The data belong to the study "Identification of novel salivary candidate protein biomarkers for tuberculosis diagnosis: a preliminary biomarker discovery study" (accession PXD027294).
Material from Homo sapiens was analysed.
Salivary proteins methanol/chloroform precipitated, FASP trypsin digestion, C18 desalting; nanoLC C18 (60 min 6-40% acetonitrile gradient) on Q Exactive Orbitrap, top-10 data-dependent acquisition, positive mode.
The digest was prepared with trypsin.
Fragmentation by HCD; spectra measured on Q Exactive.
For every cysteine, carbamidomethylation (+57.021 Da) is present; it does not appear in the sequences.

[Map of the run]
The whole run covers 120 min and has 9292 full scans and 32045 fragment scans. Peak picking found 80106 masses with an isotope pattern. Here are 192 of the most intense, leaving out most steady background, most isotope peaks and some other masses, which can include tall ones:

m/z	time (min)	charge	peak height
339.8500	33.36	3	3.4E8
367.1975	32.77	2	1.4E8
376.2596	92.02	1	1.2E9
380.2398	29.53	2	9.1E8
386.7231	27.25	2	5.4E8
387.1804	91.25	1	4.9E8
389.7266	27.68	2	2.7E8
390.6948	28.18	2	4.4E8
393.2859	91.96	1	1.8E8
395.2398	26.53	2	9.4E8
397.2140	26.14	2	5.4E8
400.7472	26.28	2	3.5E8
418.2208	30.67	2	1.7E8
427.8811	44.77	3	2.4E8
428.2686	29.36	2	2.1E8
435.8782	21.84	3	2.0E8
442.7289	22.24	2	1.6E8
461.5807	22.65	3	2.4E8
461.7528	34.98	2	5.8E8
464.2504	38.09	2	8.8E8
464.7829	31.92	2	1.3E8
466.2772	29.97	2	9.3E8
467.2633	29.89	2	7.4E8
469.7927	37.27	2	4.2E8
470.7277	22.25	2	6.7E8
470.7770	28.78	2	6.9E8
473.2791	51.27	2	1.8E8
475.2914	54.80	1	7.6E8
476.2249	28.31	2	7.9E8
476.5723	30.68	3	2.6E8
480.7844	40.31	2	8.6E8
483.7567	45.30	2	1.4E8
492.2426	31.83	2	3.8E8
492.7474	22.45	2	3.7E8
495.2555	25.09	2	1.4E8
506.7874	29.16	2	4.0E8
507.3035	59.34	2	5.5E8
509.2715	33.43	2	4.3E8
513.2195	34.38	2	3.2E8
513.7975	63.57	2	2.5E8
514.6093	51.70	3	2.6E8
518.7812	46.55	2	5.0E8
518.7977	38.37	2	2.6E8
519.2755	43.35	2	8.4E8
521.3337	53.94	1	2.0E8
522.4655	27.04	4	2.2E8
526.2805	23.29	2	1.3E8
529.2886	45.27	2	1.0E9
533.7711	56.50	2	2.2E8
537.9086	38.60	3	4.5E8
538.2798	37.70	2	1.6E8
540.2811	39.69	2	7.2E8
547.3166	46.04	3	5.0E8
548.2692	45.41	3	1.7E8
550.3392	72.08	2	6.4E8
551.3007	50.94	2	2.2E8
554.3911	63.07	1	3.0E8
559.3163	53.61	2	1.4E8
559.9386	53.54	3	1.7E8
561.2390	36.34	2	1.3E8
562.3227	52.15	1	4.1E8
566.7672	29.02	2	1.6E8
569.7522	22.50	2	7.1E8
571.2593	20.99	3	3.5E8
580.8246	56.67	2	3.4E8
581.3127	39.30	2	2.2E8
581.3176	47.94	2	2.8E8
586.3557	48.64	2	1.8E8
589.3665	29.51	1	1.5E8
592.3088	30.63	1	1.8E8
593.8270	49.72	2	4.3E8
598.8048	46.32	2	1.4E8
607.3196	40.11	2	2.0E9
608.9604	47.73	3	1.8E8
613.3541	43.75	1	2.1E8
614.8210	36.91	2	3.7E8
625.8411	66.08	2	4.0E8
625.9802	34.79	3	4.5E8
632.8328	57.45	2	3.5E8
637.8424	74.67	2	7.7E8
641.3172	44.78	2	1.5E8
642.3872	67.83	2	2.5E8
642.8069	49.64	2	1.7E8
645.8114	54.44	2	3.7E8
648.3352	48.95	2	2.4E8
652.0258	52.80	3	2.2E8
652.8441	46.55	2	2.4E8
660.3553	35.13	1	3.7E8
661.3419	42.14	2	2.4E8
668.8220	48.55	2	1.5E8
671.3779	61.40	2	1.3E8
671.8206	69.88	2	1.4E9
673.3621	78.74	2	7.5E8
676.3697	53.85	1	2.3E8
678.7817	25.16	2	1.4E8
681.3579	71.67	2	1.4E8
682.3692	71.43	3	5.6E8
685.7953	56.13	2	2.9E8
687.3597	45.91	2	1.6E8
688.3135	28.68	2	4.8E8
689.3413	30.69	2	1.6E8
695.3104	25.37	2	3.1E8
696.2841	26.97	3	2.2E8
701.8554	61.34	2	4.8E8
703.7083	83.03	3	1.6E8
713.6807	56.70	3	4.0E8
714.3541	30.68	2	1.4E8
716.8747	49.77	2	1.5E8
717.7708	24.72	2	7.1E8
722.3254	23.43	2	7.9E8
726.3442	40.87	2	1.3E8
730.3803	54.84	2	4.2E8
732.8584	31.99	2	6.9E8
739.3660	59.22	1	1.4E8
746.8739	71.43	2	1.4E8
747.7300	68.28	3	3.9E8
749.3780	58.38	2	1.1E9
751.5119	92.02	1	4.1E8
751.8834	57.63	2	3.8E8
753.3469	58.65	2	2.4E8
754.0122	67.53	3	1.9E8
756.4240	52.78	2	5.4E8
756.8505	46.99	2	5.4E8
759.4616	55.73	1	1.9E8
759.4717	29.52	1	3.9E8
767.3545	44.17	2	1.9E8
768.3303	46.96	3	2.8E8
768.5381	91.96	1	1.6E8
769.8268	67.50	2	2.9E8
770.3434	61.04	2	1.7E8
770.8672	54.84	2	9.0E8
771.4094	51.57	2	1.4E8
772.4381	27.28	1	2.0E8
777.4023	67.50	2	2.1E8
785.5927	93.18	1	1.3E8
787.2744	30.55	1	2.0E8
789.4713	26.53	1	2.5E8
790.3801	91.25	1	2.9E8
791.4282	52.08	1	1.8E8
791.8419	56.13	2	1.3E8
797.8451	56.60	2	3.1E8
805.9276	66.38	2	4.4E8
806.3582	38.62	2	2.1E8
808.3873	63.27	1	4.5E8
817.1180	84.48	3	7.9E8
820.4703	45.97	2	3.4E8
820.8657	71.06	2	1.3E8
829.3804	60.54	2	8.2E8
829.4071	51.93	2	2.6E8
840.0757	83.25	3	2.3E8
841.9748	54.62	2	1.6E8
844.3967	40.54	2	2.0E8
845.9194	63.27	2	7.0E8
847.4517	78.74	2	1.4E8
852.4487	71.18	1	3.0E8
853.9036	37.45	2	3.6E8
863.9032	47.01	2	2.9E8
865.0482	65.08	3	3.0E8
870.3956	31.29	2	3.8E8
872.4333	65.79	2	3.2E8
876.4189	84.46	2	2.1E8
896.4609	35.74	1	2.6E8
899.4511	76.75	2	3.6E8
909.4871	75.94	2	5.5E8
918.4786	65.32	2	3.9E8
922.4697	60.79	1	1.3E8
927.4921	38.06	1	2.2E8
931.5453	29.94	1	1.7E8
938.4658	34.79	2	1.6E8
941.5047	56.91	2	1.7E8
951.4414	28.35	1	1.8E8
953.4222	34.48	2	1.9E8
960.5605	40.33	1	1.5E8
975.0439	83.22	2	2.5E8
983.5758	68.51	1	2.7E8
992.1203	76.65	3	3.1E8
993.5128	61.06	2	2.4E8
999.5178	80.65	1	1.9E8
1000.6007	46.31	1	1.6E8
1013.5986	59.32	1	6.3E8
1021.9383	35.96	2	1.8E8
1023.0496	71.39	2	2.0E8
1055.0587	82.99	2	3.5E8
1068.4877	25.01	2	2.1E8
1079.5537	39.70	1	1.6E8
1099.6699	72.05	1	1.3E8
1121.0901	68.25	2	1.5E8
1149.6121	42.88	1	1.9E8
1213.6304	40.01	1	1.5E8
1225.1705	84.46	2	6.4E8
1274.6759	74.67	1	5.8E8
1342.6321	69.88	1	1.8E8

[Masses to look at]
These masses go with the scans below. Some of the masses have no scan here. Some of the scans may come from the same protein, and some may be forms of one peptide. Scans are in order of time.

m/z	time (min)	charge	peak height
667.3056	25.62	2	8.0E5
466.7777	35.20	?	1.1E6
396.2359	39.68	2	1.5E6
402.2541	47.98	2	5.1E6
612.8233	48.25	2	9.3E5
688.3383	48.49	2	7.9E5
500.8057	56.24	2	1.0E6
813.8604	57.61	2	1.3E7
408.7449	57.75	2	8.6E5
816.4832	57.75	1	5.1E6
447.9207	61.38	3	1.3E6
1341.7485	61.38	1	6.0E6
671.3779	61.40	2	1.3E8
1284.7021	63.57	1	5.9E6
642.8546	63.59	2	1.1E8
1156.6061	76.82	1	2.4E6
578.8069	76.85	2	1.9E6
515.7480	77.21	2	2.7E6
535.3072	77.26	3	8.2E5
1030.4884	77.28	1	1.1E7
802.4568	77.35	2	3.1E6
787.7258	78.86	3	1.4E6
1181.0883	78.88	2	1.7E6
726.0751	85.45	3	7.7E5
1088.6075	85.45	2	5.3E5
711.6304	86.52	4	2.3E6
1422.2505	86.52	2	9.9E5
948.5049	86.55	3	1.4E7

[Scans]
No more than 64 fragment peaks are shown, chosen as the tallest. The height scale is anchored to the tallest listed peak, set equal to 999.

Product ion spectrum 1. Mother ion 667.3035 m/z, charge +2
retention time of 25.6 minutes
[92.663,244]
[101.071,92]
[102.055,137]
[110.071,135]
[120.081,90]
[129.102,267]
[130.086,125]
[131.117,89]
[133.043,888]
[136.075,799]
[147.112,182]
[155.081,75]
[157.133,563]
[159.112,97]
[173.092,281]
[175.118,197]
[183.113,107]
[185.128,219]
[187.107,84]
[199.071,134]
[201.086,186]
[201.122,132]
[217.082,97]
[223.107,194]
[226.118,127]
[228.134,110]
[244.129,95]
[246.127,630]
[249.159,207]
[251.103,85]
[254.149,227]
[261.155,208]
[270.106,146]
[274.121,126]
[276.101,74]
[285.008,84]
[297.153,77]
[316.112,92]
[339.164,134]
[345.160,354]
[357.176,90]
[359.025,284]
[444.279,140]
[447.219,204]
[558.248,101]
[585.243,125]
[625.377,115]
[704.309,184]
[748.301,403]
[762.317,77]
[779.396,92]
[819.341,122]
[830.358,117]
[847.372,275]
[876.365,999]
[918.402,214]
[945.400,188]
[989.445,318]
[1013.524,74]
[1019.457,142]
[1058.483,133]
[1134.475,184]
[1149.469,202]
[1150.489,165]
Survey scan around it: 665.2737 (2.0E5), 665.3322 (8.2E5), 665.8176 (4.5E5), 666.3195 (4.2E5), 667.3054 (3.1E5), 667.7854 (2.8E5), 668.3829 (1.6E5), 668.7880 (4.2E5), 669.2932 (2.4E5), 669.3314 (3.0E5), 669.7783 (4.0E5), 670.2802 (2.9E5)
Peak labels:
m/z 147.112: y1
m/z 261.155: y2
m/z 447.219: y4
m/z 704.309: y6
m/z 819.341: y7
m/z 876.365: y8
m/z 989.445: y9
m/z 1149.469: y10
m/z 185.128: b2
m/z 345.160: b3
m/z 129.102: y1-18
m/z 130.086: y1-17
m/z 244.129: y2-17
m/z 558.248: y5-17
m/z 157.133: a2
m/z 101.071: imm(Q)
m/z 102.055: imm(E)
m/z 133.043: imm(C(cam))
First choice: ALCIGDEQGENK - 0.99
From: Lactotransferrin (LTF, P02788)

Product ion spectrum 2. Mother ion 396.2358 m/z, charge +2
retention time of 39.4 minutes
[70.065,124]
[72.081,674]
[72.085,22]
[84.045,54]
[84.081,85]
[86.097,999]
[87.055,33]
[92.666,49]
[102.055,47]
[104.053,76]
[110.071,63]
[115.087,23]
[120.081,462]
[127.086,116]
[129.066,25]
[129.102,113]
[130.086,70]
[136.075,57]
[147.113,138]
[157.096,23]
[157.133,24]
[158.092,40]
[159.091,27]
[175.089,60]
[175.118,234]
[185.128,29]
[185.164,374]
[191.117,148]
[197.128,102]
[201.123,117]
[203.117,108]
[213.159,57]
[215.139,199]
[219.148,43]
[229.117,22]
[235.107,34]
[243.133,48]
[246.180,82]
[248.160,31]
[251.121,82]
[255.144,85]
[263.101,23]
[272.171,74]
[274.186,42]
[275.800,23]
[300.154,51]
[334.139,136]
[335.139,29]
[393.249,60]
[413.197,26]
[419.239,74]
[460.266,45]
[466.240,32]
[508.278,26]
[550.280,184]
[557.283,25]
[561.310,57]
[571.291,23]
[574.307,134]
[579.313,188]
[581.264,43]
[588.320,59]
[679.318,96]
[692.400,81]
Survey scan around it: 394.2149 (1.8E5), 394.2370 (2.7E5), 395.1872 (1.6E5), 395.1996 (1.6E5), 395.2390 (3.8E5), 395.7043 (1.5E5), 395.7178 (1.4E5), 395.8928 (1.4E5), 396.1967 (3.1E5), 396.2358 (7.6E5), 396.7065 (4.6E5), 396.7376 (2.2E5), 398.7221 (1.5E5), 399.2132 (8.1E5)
Peak labels:
m/z 147.113: y1
m/z 246.180: y2
m/z 393.249: y3
m/z 508.278: y4
m/z 579.313: y5
m/z 692.400: y6
m/z 213.159: b2
m/z 129.102: y1-18
m/z 130.086: y1-17
m/z 561.310: y5-18
m/z 185.164: a2
m/z 157.133: int(LA-28)
m/z 185.128: int(LA)
m/z 235.107: int(DF-28)
m/z 263.101: int(DF)
m/z 300.154: int(LAD)
m/z 334.139: int(ADF)
m/z 72.081: imm(V)
m/z 84.081: imm(K-17)
m/z 86.097: imm(L/I)
m/z 120.081: imm(F)
First choice: VLADFVK - 0.95
From: Carbonic anhydrase 6 (CA6, P23280)

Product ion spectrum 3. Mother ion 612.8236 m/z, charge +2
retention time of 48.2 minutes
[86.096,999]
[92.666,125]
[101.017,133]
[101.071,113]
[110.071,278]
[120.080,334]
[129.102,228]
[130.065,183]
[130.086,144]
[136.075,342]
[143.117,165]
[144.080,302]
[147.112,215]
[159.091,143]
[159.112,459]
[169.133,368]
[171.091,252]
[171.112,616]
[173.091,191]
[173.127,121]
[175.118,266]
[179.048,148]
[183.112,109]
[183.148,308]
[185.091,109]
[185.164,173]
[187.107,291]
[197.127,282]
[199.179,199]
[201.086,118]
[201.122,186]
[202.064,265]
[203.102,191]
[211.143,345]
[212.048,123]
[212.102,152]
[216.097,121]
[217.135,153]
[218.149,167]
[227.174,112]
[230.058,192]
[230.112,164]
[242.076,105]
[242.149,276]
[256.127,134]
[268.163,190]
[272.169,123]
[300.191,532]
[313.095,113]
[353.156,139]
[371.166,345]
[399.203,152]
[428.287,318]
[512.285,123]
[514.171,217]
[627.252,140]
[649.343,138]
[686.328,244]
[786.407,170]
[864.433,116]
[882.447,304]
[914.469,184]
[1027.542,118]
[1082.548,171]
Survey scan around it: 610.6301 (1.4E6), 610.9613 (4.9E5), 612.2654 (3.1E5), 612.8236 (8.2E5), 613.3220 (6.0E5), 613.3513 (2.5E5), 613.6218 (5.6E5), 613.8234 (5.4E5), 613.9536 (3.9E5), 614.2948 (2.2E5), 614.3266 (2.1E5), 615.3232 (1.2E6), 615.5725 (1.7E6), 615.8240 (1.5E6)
Peak labels:
m/z 371.166: y3
m/z 686.328: y6
m/z 882.447: y8
m/z 171.112: b2
m/z 242.149: b3
m/z 216.097: y2-18
m/z 353.156: y3-18
m/z 864.433: y8-18
m/z 143.117: a2
m/z 212.102: int(GAT-18)
m/z 230.112: int(GAT)
m/z 268.163: int(PVA)
m/z 399.203: int(PVAM)
m/z 512.285: int(PVAML)
m/z 649.343: int(PVAMLH)
m/z 86.096: imm(L/I)
m/z 110.071: imm(H)
First choice: LGATPVAMLHTN - 0.70; or anything else - 0.30
From: BPI fold-containing family B member 2 (BPIFB2, Q8N4F0), if the peptide is right

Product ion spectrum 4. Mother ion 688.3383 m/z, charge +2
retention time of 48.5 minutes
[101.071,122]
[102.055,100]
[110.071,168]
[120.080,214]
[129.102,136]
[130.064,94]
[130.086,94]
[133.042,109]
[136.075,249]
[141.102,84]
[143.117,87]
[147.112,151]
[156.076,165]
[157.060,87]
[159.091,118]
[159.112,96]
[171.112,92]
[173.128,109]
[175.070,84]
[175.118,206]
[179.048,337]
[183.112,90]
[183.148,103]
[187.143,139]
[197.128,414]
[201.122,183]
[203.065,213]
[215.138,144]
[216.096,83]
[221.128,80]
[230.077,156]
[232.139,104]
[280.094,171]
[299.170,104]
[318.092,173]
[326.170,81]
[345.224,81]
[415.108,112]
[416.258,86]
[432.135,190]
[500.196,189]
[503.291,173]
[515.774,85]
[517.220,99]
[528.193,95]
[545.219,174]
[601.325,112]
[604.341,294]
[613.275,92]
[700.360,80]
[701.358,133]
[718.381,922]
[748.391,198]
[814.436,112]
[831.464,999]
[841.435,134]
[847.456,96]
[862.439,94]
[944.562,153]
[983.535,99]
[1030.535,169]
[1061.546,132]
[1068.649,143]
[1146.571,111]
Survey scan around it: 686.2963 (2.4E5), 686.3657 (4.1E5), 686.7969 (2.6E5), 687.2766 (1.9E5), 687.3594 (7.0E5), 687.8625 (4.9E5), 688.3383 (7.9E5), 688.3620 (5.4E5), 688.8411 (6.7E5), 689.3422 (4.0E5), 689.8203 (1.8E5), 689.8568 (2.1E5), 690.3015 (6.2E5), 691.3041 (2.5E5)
Peak labels:
m/z 175.118: y1
m/z 232.139: y2
m/z 345.224: y3
m/z 416.258: y4
m/z 503.291: y5
m/z 604.341: y6
m/z 718.381: y7
m/z 831.464: y8
m/z 203.065: b2
m/z 318.092: b3
m/z 432.135: b4
m/z 545.219: b5
m/z 701.358: y7-17
m/z 814.436: y8-17
m/z 415.108: b4-17
m/z 528.193: b5-17
m/z 175.070: a2
m/z 517.220: a5
m/z 143.117: int(LG-28)
m/z 171.112: int(LG)
m/z 216.096: int(NT)
m/z 230.077: int(DN)
First choice: SDDNLLNTSALGR - 0.90
From: BPI fold-containing family B member 2 (BPIFB2, Q8N4F0)

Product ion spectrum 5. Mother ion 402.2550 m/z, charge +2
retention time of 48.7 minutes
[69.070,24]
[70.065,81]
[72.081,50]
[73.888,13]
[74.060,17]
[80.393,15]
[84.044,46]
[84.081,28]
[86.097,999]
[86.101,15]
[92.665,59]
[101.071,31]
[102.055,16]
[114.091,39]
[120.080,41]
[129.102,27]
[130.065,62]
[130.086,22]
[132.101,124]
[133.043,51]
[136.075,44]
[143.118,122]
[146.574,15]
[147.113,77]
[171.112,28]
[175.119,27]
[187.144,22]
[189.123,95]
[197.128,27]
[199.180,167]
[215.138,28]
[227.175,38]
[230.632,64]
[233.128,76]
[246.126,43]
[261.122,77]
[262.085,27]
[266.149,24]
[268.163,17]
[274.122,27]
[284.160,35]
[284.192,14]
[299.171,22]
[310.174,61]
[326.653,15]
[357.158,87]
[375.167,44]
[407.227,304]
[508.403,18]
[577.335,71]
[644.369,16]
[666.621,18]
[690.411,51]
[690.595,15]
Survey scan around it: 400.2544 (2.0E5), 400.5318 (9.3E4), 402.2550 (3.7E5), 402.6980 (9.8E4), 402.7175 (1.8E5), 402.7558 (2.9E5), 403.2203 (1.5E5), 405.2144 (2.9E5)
Peak labels:
m/z 147.113: y1
m/z 310.174: y2
m/z 407.227: y3
m/z 577.335: y5
m/z 690.411: y6
m/z 227.175: b2
m/z 284.192: b3
m/z 129.102: y1-18
m/z 130.086: y1-17
m/z 199.180: a2
m/z 143.118: int(LG-28)
m/z 171.112: int(LG)
m/z 233.128: int(PY-28)
m/z 261.122: int(PY)
m/z 268.163: int(GIP)
m/z 70.065: imm(P)
m/z 84.081: imm(K-17)
m/z 86.097: imm(L/I)
m/z 136.075: imm(Y)
First choice: ILGIPYK - 0.99
From: Serpin B13 (SERPINB13, Q9UIV8)

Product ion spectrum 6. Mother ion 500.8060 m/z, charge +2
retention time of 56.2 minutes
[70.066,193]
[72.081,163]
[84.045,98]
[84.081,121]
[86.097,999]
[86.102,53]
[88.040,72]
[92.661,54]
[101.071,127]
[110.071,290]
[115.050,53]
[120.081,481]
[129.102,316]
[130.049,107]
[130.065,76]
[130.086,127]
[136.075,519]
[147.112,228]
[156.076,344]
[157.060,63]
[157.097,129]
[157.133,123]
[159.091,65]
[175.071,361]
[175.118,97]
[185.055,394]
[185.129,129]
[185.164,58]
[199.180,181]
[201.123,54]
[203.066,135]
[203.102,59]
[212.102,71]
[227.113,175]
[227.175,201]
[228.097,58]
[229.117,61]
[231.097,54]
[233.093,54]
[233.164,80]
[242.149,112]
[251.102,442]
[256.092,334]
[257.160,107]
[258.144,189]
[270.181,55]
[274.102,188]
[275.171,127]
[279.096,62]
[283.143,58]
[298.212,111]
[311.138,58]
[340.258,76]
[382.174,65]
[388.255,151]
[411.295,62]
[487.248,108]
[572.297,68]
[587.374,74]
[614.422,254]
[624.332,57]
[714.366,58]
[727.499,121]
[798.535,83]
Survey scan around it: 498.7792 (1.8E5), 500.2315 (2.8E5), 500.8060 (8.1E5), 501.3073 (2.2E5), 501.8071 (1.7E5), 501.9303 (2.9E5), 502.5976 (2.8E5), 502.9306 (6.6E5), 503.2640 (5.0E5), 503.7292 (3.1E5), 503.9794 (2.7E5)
Peak labels:
m/z 147.112: y1
m/z 275.171: y2
m/z 388.255: y3
m/z 614.422: y5
m/z 727.499: y6
m/z 798.535: y7
m/z 203.066: b2
m/z 274.102: b3
m/z 129.102: y1-18
m/z 130.086: y1-17
m/z 257.160: y2-18
m/z 258.144: y2-17
m/z 185.055: b2-18
m/z 256.092: b3-18
m/z 88.040: a1
m/z 175.071: a2
m/z 298.212: int(ALL)
m/z 340.258: int(LLL)
m/z 411.295: int(ALLL)
m/z 84.045: imm(Q-17)
m/z 84.081: imm(K-17)
m/z 86.097: imm(L/I)
m/z 101.071: imm(Q)
First choice: DSALLLLQK - 0.99
From: BPI fold-containing family B member 2 (BPIFB2, Q8N4F0)

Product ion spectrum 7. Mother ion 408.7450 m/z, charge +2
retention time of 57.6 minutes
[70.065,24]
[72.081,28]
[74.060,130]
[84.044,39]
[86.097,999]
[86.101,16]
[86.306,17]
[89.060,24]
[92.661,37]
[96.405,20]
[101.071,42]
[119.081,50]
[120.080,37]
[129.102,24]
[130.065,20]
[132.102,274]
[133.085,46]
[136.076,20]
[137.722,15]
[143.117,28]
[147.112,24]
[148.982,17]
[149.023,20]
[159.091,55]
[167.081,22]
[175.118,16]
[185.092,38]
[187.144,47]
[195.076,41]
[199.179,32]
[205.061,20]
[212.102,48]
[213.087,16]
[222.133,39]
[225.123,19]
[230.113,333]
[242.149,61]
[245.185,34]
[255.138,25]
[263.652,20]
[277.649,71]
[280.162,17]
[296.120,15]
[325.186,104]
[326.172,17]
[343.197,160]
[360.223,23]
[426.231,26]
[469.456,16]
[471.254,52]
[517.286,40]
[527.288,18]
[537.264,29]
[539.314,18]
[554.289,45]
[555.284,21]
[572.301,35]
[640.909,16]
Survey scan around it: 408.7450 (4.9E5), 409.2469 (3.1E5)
Peak labels:
m/z 132.102: y1
m/z 245.185: y2
m/z 230.113: b2
m/z 343.197: b3
m/z 471.254: b4
m/z 572.301: b5
m/z 212.102: b2-18
m/z 213.087: b2-17
m/z 325.186: b3-18
m/z 326.172: b3-17
m/z 554.289: b5-18
m/z 74.060: a1
m/z 242.149: int(QL)
m/z 84.044: imm(Q-17)
m/z 86.097: imm(L/I)
m/z 101.071: imm(Q)
First choice: TQLQTLI - 0.98
From: BPI fold-containing family A member 2 (BPIFA2, Q96DR5) (or a close relative)

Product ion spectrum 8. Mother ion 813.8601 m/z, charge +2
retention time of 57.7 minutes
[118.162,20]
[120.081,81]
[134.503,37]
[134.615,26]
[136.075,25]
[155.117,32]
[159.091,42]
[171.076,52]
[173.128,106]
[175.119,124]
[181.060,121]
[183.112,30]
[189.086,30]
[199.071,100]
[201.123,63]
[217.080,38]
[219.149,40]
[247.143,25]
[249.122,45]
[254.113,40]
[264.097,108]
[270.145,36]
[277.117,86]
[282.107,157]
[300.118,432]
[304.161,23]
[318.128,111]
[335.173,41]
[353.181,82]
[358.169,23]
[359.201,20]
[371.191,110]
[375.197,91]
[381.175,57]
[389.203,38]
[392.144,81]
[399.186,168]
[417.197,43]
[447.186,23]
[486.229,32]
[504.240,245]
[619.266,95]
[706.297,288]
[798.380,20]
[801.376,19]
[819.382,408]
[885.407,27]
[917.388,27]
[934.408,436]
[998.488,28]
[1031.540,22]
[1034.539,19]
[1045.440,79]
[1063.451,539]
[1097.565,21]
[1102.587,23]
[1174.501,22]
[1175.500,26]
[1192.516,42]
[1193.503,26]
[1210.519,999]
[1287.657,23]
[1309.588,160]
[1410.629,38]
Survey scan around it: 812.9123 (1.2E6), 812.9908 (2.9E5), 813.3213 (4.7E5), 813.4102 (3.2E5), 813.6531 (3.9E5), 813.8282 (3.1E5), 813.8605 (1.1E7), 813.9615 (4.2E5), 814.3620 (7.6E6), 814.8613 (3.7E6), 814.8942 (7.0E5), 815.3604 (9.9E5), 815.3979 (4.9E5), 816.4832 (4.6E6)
Peak labels:
m/z 175.119: y1
m/z 304.161: y2
m/z 375.197: y3
m/z 504.240: y4
m/z 619.266: y5
m/z 706.297: y6
m/z 819.382: y7
m/z 934.408: y8
m/z 1063.451: y9
m/z 1210.519: y10
m/z 1309.588: y11
m/z 1410.629: y12
m/z 217.080: b2
m/z 318.128: b3
m/z 417.197: b4
m/z 358.169: y3-17
m/z 486.229: y4-18
m/z 801.376: y7-18
m/z 917.388: y8-17
m/z 1045.440: y9-18
m/z 1192.516: y10-18
m/z 199.071: b2-18
m/z 300.118: b3-18
m/z 399.186: b4-18
m/z 189.086: a2
m/z 389.203: a4
m/z 173.128: int(TV-28)
m/z 183.112: int(TV-18)
m/z 201.123: int(TV)
m/z 219.149: int(VF-28)
m/z 247.143: int(VF)
m/z 249.122: int(FE-28)
m/z 277.117: int(FE)
m/z 392.144: int(FED)
m/z 120.081: imm(F)
First choice: ESTVFEDLSDEAER - 0.99
From: Lactotransferrin (LTF, P02788)

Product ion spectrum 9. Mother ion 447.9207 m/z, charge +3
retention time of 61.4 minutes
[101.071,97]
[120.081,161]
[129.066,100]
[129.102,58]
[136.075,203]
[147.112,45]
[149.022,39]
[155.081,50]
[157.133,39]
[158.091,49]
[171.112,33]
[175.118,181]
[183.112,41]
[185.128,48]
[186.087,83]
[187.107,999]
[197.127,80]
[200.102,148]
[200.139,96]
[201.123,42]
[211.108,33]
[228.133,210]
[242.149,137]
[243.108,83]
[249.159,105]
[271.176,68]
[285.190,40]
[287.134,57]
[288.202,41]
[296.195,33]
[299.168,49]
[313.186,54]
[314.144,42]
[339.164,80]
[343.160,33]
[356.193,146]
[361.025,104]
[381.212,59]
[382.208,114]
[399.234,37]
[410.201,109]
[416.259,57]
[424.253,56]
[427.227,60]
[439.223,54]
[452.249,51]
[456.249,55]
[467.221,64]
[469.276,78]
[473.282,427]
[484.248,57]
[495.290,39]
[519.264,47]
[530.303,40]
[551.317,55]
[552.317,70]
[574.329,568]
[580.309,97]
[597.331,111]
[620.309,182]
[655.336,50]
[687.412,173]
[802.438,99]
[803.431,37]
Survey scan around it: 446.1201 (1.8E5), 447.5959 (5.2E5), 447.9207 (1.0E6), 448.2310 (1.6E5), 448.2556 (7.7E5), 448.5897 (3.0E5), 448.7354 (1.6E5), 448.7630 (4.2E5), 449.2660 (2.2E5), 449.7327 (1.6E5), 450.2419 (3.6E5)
Peak labels:
m/z 175.118: y1
m/z 288.202: y2
m/z 416.259: y3
m/z 473.282: y4
m/z 574.329: y5
m/z 687.412: y6
m/z 802.438: y7
m/z 129.066: b2
m/z 200.102: b3
m/z 313.186: b4
m/z 427.227: b5
m/z 655.336: b7
m/z 158.091: y1-17
m/z 271.176: y2-17
m/z 399.234: y3-17
m/z 456.249: y4-17
m/z 410.201: b5-17
m/z 101.071: a2
m/z 285.190: a4
m/z 242.149: int(GAL)
m/z 287.134: int(TGQ)
m/z 299.168: int(ALN)
m/z 343.160: int(NLD)
m/z 356.193: int(GALN)
First choice: AGALNLDITGQLR - 0.99
From: BPI fold-containing family B member 2 (BPIFB2, Q8N4F0)

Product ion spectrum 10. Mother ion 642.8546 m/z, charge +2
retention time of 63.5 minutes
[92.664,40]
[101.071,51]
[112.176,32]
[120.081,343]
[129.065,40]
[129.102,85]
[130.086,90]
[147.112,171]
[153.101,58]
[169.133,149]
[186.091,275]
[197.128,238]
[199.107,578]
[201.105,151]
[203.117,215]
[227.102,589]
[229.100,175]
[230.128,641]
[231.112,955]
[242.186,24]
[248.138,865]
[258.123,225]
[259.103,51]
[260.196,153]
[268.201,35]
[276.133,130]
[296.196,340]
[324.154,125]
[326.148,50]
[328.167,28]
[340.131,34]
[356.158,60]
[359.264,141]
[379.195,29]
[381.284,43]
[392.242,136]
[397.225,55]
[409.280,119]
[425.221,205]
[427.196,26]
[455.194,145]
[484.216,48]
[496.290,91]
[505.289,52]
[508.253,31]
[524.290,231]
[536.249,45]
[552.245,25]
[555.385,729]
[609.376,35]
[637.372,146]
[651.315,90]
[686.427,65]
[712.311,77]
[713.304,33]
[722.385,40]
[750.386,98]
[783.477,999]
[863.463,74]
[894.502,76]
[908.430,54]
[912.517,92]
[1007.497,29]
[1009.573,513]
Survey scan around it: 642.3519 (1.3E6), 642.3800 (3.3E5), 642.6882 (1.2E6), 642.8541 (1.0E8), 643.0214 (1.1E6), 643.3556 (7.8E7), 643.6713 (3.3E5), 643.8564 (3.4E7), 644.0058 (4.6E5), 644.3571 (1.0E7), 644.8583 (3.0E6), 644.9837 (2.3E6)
Peak labels:
m/z 147.112: y1
m/z 260.196: y2
m/z 359.264: y3
m/z 555.385: y5
m/z 686.427: y6
m/z 783.477: y7
m/z 392.242: y7(2+)
m/z 912.517: y8
m/z 1009.573: y9
m/z 505.289: y9(2+)
m/z 276.133: b2
m/z 129.102: y1-18
m/z 130.086: y1-17
m/z 242.186: y2-18
m/z 894.502: y8-18
m/z 258.123: b2-18
m/z 356.158: b3-17
m/z 484.216: b4-18
m/z 712.311: b6-18
m/z 908.430: b8-18
m/z 1007.497: b9-18
m/z 101.071: a1
m/z 248.138: a2
m/z 169.133: int(PV-28)
m/z 197.128: int(PV)
m/z 199.107: int(PE-28)
m/z 201.105: int(PM-28)
m/z 227.102: int(PE)
m/z 229.100: int(PM)
m/z 296.196: int(PVV)
m/z 324.154: int(PEP)
m/z 328.167: int(MPV)
m/z 409.280: int(PVVL)
m/z 425.221: int(PMPV)
m/z 455.194: int(PEPM)
m/z 524.290: int(PMPVV)
m/z 552.245: int(PEPMP)
m/z 637.372: int(PMPVVL)
m/z 651.315: int(PEPMPV)
m/z 120.081: imm(F)
First choice: QFPEPMPVVLK - 0.99
From: BPI fold-containing family B member 2 (BPIFB2, Q8N4F0)

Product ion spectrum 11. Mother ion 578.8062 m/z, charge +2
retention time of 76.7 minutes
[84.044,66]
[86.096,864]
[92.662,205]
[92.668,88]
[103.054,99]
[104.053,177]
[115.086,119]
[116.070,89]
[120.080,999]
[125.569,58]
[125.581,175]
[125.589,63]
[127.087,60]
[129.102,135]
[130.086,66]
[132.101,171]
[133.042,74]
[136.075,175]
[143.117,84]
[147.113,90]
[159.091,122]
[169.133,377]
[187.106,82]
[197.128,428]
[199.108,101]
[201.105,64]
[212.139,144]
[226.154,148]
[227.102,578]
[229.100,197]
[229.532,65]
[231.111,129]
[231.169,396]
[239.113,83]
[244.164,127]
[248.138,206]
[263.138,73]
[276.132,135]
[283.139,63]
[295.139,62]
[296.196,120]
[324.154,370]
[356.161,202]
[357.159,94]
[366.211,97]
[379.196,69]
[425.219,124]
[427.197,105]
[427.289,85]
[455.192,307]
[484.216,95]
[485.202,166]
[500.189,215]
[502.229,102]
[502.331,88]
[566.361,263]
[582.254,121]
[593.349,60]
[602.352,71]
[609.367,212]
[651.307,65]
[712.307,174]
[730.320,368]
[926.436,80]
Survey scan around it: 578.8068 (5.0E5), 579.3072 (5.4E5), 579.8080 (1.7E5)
Against scan 10, the neutral mass is about 128.10 Da lighter. Recurring here: scan 10's b2. Shifted by that mass: scan 10's y2 to 132.101 (y1 here), y3 to 231.169 (y2 here), y5 to 427.289 (y4 here).
Peak labels:
m/z 132.101: y1
m/z 231.169: y2
m/z 427.289: y4
m/z 276.132: b2
m/z 502.229: b4
m/z 730.320: b6
m/z 926.436: b8
m/z 356.161: b3-17
m/z 484.216: b4-18
m/z 485.202: b4-17
m/z 582.254: b5-17
m/z 712.307: b6-18
m/z 248.138: a2
m/z 296.196: int(PVV)
m/z 324.154: int(PEP)
m/z 425.219: int(PMPV)
m/z 455.192: int(PEPM)
m/z 84.044: imm(E-18)
m/z 86.096: imm(L/I)
m/z 104.053: imm(M)
m/z 120.080: imm(F)
First choice: QFPEPMPVVL - 0.99
From: BPI fold-containing family B member 2 (BPIFB2, Q8N4F0)

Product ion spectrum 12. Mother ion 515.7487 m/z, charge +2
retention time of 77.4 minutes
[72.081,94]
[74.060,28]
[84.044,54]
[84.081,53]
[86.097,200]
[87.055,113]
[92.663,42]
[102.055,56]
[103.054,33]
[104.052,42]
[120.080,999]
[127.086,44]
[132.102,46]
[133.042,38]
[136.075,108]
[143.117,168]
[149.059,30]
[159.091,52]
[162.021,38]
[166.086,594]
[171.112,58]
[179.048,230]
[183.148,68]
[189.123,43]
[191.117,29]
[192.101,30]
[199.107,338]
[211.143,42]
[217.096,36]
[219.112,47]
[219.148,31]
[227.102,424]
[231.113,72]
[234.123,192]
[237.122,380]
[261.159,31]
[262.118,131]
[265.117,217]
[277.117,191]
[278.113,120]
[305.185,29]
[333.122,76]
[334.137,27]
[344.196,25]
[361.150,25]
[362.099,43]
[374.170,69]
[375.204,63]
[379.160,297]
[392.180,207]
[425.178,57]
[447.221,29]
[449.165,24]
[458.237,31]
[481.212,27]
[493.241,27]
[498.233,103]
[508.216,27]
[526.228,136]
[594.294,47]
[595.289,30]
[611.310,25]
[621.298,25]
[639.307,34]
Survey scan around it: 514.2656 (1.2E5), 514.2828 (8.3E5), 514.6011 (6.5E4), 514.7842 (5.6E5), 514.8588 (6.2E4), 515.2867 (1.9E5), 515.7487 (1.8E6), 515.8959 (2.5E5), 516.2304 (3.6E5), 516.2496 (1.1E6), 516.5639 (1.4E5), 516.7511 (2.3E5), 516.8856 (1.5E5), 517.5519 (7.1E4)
Peak labels:
m/z 166.086: y1
m/z 392.180: y3
m/z 265.117: b2
m/z 379.160: b3
m/z 526.228: b4
m/z 639.307: b5
m/z 277.117: y2-18
m/z 374.170: y3-18
m/z 361.150: b3-18
m/z 508.216: b4-18
m/z 621.298: b5-18
m/z 74.060: a1
m/z 237.122: a2
m/z 498.233: a4
m/z 183.148: int(LP-28)
m/z 199.107: int(PE-28)
m/z 211.143: int(LP)
m/z 227.102: int(PE)
m/z 234.123: int(NF-28)
m/z 261.159: int(FL)
m/z 262.118: int(NF)
m/z 278.113: int(YN)
m/z 375.204: int(NFL)
m/z 425.178: int(YNF)
m/z 84.044: imm(E-18)
m/z 86.097: imm(L/I)
m/z 87.055: imm(N)
m/z 102.055: imm(E)
m/z 120.080: imm(F)
m/z 136.075: imm(Y)
First choice: TYNFLPEF - 0.98
From: Leukocyte elastase inhibitor (SERPINB1, P30740)

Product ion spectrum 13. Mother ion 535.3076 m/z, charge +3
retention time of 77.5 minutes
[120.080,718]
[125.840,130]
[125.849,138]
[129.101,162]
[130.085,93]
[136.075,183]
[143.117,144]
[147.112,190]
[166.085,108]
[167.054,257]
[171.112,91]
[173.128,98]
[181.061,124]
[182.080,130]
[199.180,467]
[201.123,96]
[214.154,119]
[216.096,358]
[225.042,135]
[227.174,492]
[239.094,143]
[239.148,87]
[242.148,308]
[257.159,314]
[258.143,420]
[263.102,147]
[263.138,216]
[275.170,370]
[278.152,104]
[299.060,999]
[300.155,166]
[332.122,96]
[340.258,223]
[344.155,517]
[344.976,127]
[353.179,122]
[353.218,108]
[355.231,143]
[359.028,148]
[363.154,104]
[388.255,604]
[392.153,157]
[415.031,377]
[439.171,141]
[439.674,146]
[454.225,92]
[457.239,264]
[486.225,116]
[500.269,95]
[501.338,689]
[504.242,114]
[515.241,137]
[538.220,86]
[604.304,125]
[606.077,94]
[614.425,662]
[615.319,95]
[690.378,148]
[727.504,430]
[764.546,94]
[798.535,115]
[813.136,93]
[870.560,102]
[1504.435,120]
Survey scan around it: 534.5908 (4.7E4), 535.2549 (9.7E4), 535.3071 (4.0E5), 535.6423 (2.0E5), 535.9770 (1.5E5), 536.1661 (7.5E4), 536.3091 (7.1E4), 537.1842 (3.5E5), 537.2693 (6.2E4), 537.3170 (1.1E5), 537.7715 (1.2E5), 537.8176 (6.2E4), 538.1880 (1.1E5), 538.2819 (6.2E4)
Relative to scan 6, the neutral mass is about 603.30 Da heavier. Recurring here: scan 6's y1, y2, y3, y5, y6 and y7.
Peak labels:
m/z 147.112: y1
m/z 275.170: y2
m/z 388.255: y3
m/z 501.338: y4
m/z 614.425: y5
m/z 727.504: y6
m/z 798.535: y7
m/z 216.096: b2
m/z 344.155: b3
m/z 457.239: b4
m/z 604.304: b5
m/z 129.101: y1-18
m/z 130.085: y1-17
m/z 257.159: y2-18
m/z 258.143: y2-17
m/z 340.258: int(LLL)
m/z 355.231: int(LLQ)
m/z 504.242: int(QLFD)
m/z 120.080: imm(F)
First choice: SQQLFDSALLLLQK - 0.99
From: BPI fold-containing family B member 2 (BPIFB2, Q8N4F0)

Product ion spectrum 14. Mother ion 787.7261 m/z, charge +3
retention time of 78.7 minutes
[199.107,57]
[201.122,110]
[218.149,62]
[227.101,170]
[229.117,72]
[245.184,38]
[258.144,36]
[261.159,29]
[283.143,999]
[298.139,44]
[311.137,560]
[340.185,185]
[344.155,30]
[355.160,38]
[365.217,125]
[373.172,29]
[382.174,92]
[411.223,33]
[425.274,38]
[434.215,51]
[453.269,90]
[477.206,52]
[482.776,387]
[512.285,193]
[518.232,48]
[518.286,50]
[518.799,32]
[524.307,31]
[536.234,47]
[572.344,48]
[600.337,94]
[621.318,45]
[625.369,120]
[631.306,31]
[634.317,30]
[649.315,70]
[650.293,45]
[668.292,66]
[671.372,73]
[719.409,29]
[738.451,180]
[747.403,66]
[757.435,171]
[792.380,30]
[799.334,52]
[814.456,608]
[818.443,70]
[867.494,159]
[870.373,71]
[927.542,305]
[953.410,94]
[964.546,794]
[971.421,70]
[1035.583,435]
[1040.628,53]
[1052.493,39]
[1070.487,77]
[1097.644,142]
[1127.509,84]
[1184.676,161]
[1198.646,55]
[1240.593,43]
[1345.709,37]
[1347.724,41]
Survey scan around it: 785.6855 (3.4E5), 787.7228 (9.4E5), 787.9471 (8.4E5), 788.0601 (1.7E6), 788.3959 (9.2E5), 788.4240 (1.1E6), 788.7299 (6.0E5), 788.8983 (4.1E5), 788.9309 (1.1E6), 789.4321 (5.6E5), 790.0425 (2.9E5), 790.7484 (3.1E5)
Peak labels:
m/z 245.184: y2
m/z 668.292: b7
m/z 799.334: b8
m/z 870.373: b9
m/z 971.421: b10
m/z 1070.487: b11
m/z 1127.509: b12
m/z 1240.593: b13
m/z 792.380: b16(2+)
m/z 953.410: b10-18
m/z 477.206: b10-18(2+)
First choice: HVGTEGSMATVGLSQQLFDSALL - 0.90
From: BPI fold-containing family B member 2 (BPIFB2, Q8N4F0)

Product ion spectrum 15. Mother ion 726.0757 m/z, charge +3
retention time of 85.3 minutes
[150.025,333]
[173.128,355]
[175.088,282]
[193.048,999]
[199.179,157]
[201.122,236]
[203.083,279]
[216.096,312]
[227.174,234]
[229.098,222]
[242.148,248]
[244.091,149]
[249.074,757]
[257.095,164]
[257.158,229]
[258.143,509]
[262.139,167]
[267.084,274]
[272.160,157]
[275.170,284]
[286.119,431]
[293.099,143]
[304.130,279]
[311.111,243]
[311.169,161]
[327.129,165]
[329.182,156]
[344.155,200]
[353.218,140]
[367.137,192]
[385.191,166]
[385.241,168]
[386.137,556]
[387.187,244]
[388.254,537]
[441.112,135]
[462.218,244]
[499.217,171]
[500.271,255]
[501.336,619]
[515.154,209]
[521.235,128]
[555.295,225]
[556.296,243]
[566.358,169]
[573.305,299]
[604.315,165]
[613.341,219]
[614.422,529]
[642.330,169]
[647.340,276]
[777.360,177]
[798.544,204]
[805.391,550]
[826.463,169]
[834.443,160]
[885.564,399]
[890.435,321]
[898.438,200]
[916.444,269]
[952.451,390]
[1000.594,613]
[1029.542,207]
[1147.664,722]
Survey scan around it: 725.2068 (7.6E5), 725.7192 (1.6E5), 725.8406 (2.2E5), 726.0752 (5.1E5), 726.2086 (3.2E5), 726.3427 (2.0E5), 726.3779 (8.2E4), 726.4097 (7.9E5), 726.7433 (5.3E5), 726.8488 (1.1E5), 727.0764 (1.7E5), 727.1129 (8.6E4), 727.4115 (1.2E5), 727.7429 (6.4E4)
Compared with scan 13, this peptide measures about 572.30 Da heavier. Recurring here: scan 13's y2, y3, y4, y5 and y7. Moved by the same mass: scan 13's b3 to 916.444 (b9 here), b4 to 1029.542 (b10 here).
Peak labels:
m/z 275.170: y2
m/z 388.254: y3
m/z 501.336: y4
m/z 614.422: y5
m/z 798.544: y7
m/z 885.564: y8
m/z 1000.594: y9
m/z 1147.664: y10
m/z 203.083: b2
m/z 304.130: b3
m/z 573.305: b6
m/z 916.444: b9
m/z 1029.542: b10
m/z 257.158: y2-18
m/z 258.143: y2-17
m/z 286.119: b3-18
m/z 385.191: b4-18
m/z 555.295: b6-18
m/z 642.330: b7-18
m/z 898.438: b9-18
m/z 175.088: a2
m/z 272.160: int(ATV)
m/z 311.169: int(LSQ-18)
m/z 329.182: int(LSQ)
m/z 344.155: int(SQQ)
m/z 385.241: int(SALL)
m/z 387.187: int(DSAL)
First choice: MATVGLSQQLFDSALLLLQK - 0.99
From: BPI fold-containing family B member 2 (BPIFB2, Q8N4F0)

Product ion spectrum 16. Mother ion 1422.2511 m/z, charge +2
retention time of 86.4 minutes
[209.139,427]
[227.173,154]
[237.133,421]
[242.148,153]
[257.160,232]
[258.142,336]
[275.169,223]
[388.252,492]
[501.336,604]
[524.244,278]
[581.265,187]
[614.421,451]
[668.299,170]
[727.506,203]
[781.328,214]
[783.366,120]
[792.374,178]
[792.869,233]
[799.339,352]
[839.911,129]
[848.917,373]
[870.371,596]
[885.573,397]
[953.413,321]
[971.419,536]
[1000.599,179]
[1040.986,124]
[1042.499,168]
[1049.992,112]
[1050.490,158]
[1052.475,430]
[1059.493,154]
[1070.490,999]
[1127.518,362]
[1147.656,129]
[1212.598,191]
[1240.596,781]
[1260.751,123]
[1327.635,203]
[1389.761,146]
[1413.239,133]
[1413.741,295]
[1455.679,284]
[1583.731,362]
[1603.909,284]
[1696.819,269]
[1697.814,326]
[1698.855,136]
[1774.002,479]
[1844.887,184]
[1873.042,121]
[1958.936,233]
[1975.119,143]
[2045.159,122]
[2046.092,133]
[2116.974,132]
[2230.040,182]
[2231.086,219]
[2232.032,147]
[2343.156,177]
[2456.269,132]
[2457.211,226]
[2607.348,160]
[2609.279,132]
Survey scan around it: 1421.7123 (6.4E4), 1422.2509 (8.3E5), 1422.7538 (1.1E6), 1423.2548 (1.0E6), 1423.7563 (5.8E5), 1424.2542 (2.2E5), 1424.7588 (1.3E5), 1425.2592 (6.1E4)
Relative to scan 14, this peptide measures about 482.33 Da heavier. Shared peaks include scan 14's b7, b8, b9, b10, b11, b12, b13 and b16(2+). Shifted by that mass: scan 14's y2 to 727.506 (y6 here).
Peak labels:
m/z 275.169: y2
m/z 388.252: y3
m/z 501.336: y4
m/z 614.421: y5
m/z 727.506: y6
m/z 885.573: y8
m/z 1000.599: y9
m/z 1147.656: y10
m/z 1260.751: y11
m/z 1603.909: y14
m/z 1774.002: y16
m/z 2045.159: y19
m/z 2607.348: y25
m/z 237.133: b2
m/z 524.244: b5
m/z 581.265: b6
m/z 668.299: b7
m/z 799.339: b8
m/z 870.371: b9
m/z 971.419: b10
m/z 1070.490: b11
m/z 1127.518: b12
m/z 1240.596: b13
m/z 1327.635: b14
m/z 1455.679: b15
m/z 1583.731: b16
m/z 792.374: b16(2+)
m/z 1696.819: b17
m/z 848.917: b17(2+)
m/z 1958.936: b19
m/z 2116.974: b21
m/z 2230.040: b22
m/z 2343.156: b23
m/z 2456.269: b24
m/z 257.160: y2-18
m/z 258.142: y2-17
m/z 781.328: b8-18
m/z 953.413: b10-18
m/z 1052.475: b11-18
m/z 783.366: b16-18(2+)
m/z 839.911: b17-18(2+)
m/z 1049.992: b21-18(2+)
m/z 1050.490: b21-17(2+)
m/z 209.139: a2
m/z 1042.499: a11
m/z 1212.598: a13
m/z 1413.239: precursor-18(2+)
m/z 1413.741: precursor-17(2+)
m/z 227.173: int(LL)
m/z 242.148: int(QL)
m/z 792.869: b16(2+) M+1
m/z 1697.814: b17 M+1
First choice: HVGTEGSMATVGLSQQLFDSALLLLQK - 0.99
From: BPI fold-containing family B member 2 (BPIFB2, Q8N4F0)

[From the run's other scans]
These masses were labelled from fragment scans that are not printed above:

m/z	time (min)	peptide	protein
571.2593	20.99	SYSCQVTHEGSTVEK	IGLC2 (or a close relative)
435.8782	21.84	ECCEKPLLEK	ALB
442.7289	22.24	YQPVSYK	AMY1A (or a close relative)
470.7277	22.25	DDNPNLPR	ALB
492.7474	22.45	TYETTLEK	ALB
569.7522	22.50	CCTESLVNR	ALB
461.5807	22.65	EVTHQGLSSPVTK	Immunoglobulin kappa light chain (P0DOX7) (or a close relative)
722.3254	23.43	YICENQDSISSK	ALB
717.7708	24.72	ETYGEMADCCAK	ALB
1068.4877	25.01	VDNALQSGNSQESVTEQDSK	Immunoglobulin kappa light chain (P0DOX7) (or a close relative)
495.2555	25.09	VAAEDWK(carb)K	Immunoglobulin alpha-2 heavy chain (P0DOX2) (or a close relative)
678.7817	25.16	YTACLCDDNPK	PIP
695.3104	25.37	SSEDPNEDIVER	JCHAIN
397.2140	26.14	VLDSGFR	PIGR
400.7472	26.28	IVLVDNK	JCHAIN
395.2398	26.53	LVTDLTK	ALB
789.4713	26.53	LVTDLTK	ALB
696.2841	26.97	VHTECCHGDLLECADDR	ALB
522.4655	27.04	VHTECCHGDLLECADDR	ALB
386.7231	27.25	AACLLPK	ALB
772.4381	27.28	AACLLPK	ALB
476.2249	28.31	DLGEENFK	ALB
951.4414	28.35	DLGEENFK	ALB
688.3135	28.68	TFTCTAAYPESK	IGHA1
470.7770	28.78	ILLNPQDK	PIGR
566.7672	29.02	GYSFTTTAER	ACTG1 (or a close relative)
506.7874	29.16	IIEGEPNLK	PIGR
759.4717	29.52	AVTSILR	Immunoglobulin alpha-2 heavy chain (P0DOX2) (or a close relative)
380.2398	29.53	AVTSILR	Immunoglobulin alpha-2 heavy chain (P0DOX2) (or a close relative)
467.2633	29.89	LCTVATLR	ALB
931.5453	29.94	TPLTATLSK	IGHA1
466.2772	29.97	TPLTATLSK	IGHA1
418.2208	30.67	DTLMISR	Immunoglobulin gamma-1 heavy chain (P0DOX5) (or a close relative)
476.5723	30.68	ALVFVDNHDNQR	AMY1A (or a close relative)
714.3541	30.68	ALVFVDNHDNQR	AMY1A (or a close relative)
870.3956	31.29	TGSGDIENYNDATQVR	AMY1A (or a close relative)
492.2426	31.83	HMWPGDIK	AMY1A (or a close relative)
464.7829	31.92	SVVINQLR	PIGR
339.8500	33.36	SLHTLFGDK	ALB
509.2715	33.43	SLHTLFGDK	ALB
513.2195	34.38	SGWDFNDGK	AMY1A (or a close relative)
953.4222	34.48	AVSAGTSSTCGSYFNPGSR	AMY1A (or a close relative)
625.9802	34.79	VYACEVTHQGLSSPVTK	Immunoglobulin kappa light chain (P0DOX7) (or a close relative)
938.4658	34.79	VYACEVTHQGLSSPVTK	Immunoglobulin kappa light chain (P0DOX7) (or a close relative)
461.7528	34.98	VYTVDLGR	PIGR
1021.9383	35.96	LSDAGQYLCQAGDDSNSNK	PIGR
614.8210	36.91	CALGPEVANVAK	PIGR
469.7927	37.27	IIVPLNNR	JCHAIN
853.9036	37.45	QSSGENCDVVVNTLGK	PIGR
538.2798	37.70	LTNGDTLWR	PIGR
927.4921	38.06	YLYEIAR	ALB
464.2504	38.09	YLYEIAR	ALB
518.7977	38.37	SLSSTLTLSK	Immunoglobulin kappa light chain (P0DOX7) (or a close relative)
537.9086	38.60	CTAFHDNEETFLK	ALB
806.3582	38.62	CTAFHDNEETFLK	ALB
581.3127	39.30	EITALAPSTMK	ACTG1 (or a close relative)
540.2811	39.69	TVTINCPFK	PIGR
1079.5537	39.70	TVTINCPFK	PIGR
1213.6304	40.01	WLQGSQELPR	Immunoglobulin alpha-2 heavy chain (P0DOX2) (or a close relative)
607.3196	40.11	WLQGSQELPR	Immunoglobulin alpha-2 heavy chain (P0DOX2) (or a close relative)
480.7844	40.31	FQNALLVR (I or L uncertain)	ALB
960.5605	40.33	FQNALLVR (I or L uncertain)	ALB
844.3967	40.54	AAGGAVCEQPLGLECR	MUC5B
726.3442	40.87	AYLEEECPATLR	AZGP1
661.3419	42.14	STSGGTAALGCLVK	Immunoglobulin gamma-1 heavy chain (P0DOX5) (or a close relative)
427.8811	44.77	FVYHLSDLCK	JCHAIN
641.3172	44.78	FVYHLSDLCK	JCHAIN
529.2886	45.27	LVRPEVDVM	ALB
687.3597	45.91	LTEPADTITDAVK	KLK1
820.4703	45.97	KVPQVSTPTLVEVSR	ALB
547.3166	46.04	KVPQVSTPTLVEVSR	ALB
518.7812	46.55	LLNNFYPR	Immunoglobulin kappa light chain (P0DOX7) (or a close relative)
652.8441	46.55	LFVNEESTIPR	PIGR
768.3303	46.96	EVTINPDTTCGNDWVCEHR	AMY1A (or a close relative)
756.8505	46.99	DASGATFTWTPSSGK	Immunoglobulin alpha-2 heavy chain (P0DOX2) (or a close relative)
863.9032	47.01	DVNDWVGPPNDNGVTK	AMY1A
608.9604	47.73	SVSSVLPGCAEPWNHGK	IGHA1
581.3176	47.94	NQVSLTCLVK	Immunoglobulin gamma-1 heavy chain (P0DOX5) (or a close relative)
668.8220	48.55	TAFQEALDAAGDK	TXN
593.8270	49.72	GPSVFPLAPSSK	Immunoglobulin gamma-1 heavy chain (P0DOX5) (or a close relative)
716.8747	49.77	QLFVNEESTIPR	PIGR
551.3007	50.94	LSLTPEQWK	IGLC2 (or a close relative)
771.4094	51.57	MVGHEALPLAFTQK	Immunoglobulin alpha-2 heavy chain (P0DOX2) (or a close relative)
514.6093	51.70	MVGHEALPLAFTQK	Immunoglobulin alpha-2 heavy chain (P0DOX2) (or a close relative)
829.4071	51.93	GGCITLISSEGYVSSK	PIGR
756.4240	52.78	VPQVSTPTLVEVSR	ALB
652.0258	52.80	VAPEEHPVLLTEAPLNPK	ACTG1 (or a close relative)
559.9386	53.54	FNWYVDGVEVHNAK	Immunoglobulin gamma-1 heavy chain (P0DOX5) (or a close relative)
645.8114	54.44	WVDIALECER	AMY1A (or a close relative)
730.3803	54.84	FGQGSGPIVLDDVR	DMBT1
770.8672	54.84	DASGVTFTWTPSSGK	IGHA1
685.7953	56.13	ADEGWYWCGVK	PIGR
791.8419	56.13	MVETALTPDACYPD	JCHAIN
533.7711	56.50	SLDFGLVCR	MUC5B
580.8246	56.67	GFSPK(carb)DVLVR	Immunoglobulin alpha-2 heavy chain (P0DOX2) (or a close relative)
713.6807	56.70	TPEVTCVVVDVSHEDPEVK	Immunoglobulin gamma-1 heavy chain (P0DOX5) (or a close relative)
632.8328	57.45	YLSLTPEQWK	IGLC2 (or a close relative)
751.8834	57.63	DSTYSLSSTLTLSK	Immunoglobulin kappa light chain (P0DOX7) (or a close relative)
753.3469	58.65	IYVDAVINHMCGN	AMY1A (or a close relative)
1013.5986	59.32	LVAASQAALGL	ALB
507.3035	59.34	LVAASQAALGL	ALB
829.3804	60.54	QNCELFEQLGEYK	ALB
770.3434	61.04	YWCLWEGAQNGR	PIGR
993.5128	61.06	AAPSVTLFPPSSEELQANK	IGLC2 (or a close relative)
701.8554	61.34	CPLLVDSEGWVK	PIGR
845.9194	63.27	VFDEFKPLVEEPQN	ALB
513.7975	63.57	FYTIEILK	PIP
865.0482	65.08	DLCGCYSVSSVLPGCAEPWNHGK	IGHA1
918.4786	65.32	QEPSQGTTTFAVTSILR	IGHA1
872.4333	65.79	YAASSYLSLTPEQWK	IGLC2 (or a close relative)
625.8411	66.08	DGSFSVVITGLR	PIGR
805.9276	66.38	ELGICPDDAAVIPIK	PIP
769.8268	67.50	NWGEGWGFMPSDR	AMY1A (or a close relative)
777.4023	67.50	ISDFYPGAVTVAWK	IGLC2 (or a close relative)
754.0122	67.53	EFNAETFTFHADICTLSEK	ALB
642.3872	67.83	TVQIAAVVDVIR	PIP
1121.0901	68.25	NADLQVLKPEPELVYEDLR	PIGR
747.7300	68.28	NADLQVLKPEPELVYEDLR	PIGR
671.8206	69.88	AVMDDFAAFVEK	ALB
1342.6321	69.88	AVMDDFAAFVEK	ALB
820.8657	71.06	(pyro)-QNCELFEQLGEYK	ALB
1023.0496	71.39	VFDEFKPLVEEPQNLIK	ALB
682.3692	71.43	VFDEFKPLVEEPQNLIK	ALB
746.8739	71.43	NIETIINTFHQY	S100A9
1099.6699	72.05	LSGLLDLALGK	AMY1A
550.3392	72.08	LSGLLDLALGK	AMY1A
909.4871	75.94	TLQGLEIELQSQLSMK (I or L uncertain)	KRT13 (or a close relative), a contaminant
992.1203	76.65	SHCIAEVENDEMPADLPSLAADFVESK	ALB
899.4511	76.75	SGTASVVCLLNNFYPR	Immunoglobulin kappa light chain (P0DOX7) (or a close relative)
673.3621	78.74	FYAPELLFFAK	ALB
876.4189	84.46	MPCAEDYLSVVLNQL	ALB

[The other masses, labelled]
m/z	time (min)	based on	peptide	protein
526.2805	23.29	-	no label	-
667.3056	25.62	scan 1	ALCIGDEQGENK	LTF
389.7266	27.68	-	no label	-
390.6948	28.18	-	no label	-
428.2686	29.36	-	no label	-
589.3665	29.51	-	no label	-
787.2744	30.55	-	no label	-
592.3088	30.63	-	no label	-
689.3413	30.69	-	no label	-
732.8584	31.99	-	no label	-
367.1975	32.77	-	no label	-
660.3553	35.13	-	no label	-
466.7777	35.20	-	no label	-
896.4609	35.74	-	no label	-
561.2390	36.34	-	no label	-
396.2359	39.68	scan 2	VLADFVK	CA6
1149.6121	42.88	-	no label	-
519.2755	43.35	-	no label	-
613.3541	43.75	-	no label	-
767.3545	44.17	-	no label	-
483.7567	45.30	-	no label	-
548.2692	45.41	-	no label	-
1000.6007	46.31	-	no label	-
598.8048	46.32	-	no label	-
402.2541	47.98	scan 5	ILGIPYK	SERPINB13
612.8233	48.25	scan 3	LGATPVAMLHTN (uncertain)	BPIFB2, if the peptide is right
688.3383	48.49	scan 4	SDDNLLNTSALGR	BPIFB2
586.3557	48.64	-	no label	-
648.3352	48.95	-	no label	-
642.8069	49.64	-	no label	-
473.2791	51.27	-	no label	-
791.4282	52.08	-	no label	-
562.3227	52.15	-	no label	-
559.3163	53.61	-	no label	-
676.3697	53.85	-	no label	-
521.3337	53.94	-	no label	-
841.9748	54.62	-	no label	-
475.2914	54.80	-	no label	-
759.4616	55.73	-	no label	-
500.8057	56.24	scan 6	DSALLLLQK	BPIFB2
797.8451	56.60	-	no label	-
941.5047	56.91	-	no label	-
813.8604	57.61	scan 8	ESTVFEDLSDEAER	LTF
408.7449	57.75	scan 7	TQLQTLI	BPIFA2 (or a close relative)
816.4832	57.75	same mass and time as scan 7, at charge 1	TQLQTLI	BPIFA2 (or a close relative)
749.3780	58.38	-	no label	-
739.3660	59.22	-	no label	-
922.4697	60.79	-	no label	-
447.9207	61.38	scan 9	AGALNLDITGQLR	BPIFB2
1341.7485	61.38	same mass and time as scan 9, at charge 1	AGALNLDITGQLR	BPIFB2
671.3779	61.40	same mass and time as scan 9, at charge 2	AGALNLDITGQLR	BPIFB2
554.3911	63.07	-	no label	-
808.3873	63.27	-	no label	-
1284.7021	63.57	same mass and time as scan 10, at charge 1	QFPEPMPVVLK	BPIFB2
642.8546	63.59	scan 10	QFPEPMPVVLK	BPIFB2
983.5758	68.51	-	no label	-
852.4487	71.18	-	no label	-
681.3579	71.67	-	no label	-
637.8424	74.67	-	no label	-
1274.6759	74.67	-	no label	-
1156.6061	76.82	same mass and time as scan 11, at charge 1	QFPEPMPVVL	BPIFB2
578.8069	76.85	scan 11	QFPEPMPVVL	BPIFB2
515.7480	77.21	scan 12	TYNFLPEF	SERPINB1
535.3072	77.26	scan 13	SQQLFDSALLLLQK	BPIFB2
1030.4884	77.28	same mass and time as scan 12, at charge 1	TYNFLPEF	SERPINB1
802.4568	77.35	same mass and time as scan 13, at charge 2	SQQLFDSALLLLQK	BPIFB2
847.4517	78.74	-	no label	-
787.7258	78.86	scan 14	HVGTEGSMATVGLSQQLFDSALL	BPIFB2
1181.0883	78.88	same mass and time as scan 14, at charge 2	HVGTEGSMATVGLSQQLFDSALL	BPIFB2
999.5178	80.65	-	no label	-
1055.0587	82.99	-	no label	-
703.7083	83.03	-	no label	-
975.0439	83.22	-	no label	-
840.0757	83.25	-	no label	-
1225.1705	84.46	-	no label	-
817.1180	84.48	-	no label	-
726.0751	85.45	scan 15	MATVGLSQQLFDSALLLLQK	BPIFB2
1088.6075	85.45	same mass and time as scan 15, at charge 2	MATVGLSQQLFDSALLLLQK	BPIFB2
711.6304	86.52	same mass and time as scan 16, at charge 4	HVGTEGSMATVGLSQQLFDSALLLLQK	BPIFB2
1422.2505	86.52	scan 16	HVGTEGSMATVGLSQQLFDSALLLLQK	BPIFB2
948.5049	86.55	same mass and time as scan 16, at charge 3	HVGTEGSMATVGLSQQLFDSALLLLQK	BPIFB2
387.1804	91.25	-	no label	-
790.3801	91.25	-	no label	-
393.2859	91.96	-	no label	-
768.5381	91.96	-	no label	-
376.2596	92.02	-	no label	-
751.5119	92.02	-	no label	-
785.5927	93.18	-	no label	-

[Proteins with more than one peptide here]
- Scans 1 and 8: 2 peptides of Lactotransferrin (LTF, P02788). These scans cover residues 230-243 and 524-535 of its 710 residues.
- Scans 4, 6, 9, 10, 11, 13, 14, 15 and 16: 9 peptides of BPI fold-containing family B member 2 (BPIFB2, Q8N4F0). These scans cover residues 247-299 and 307-317 of its 458 residues. Scan 3 may belong here too.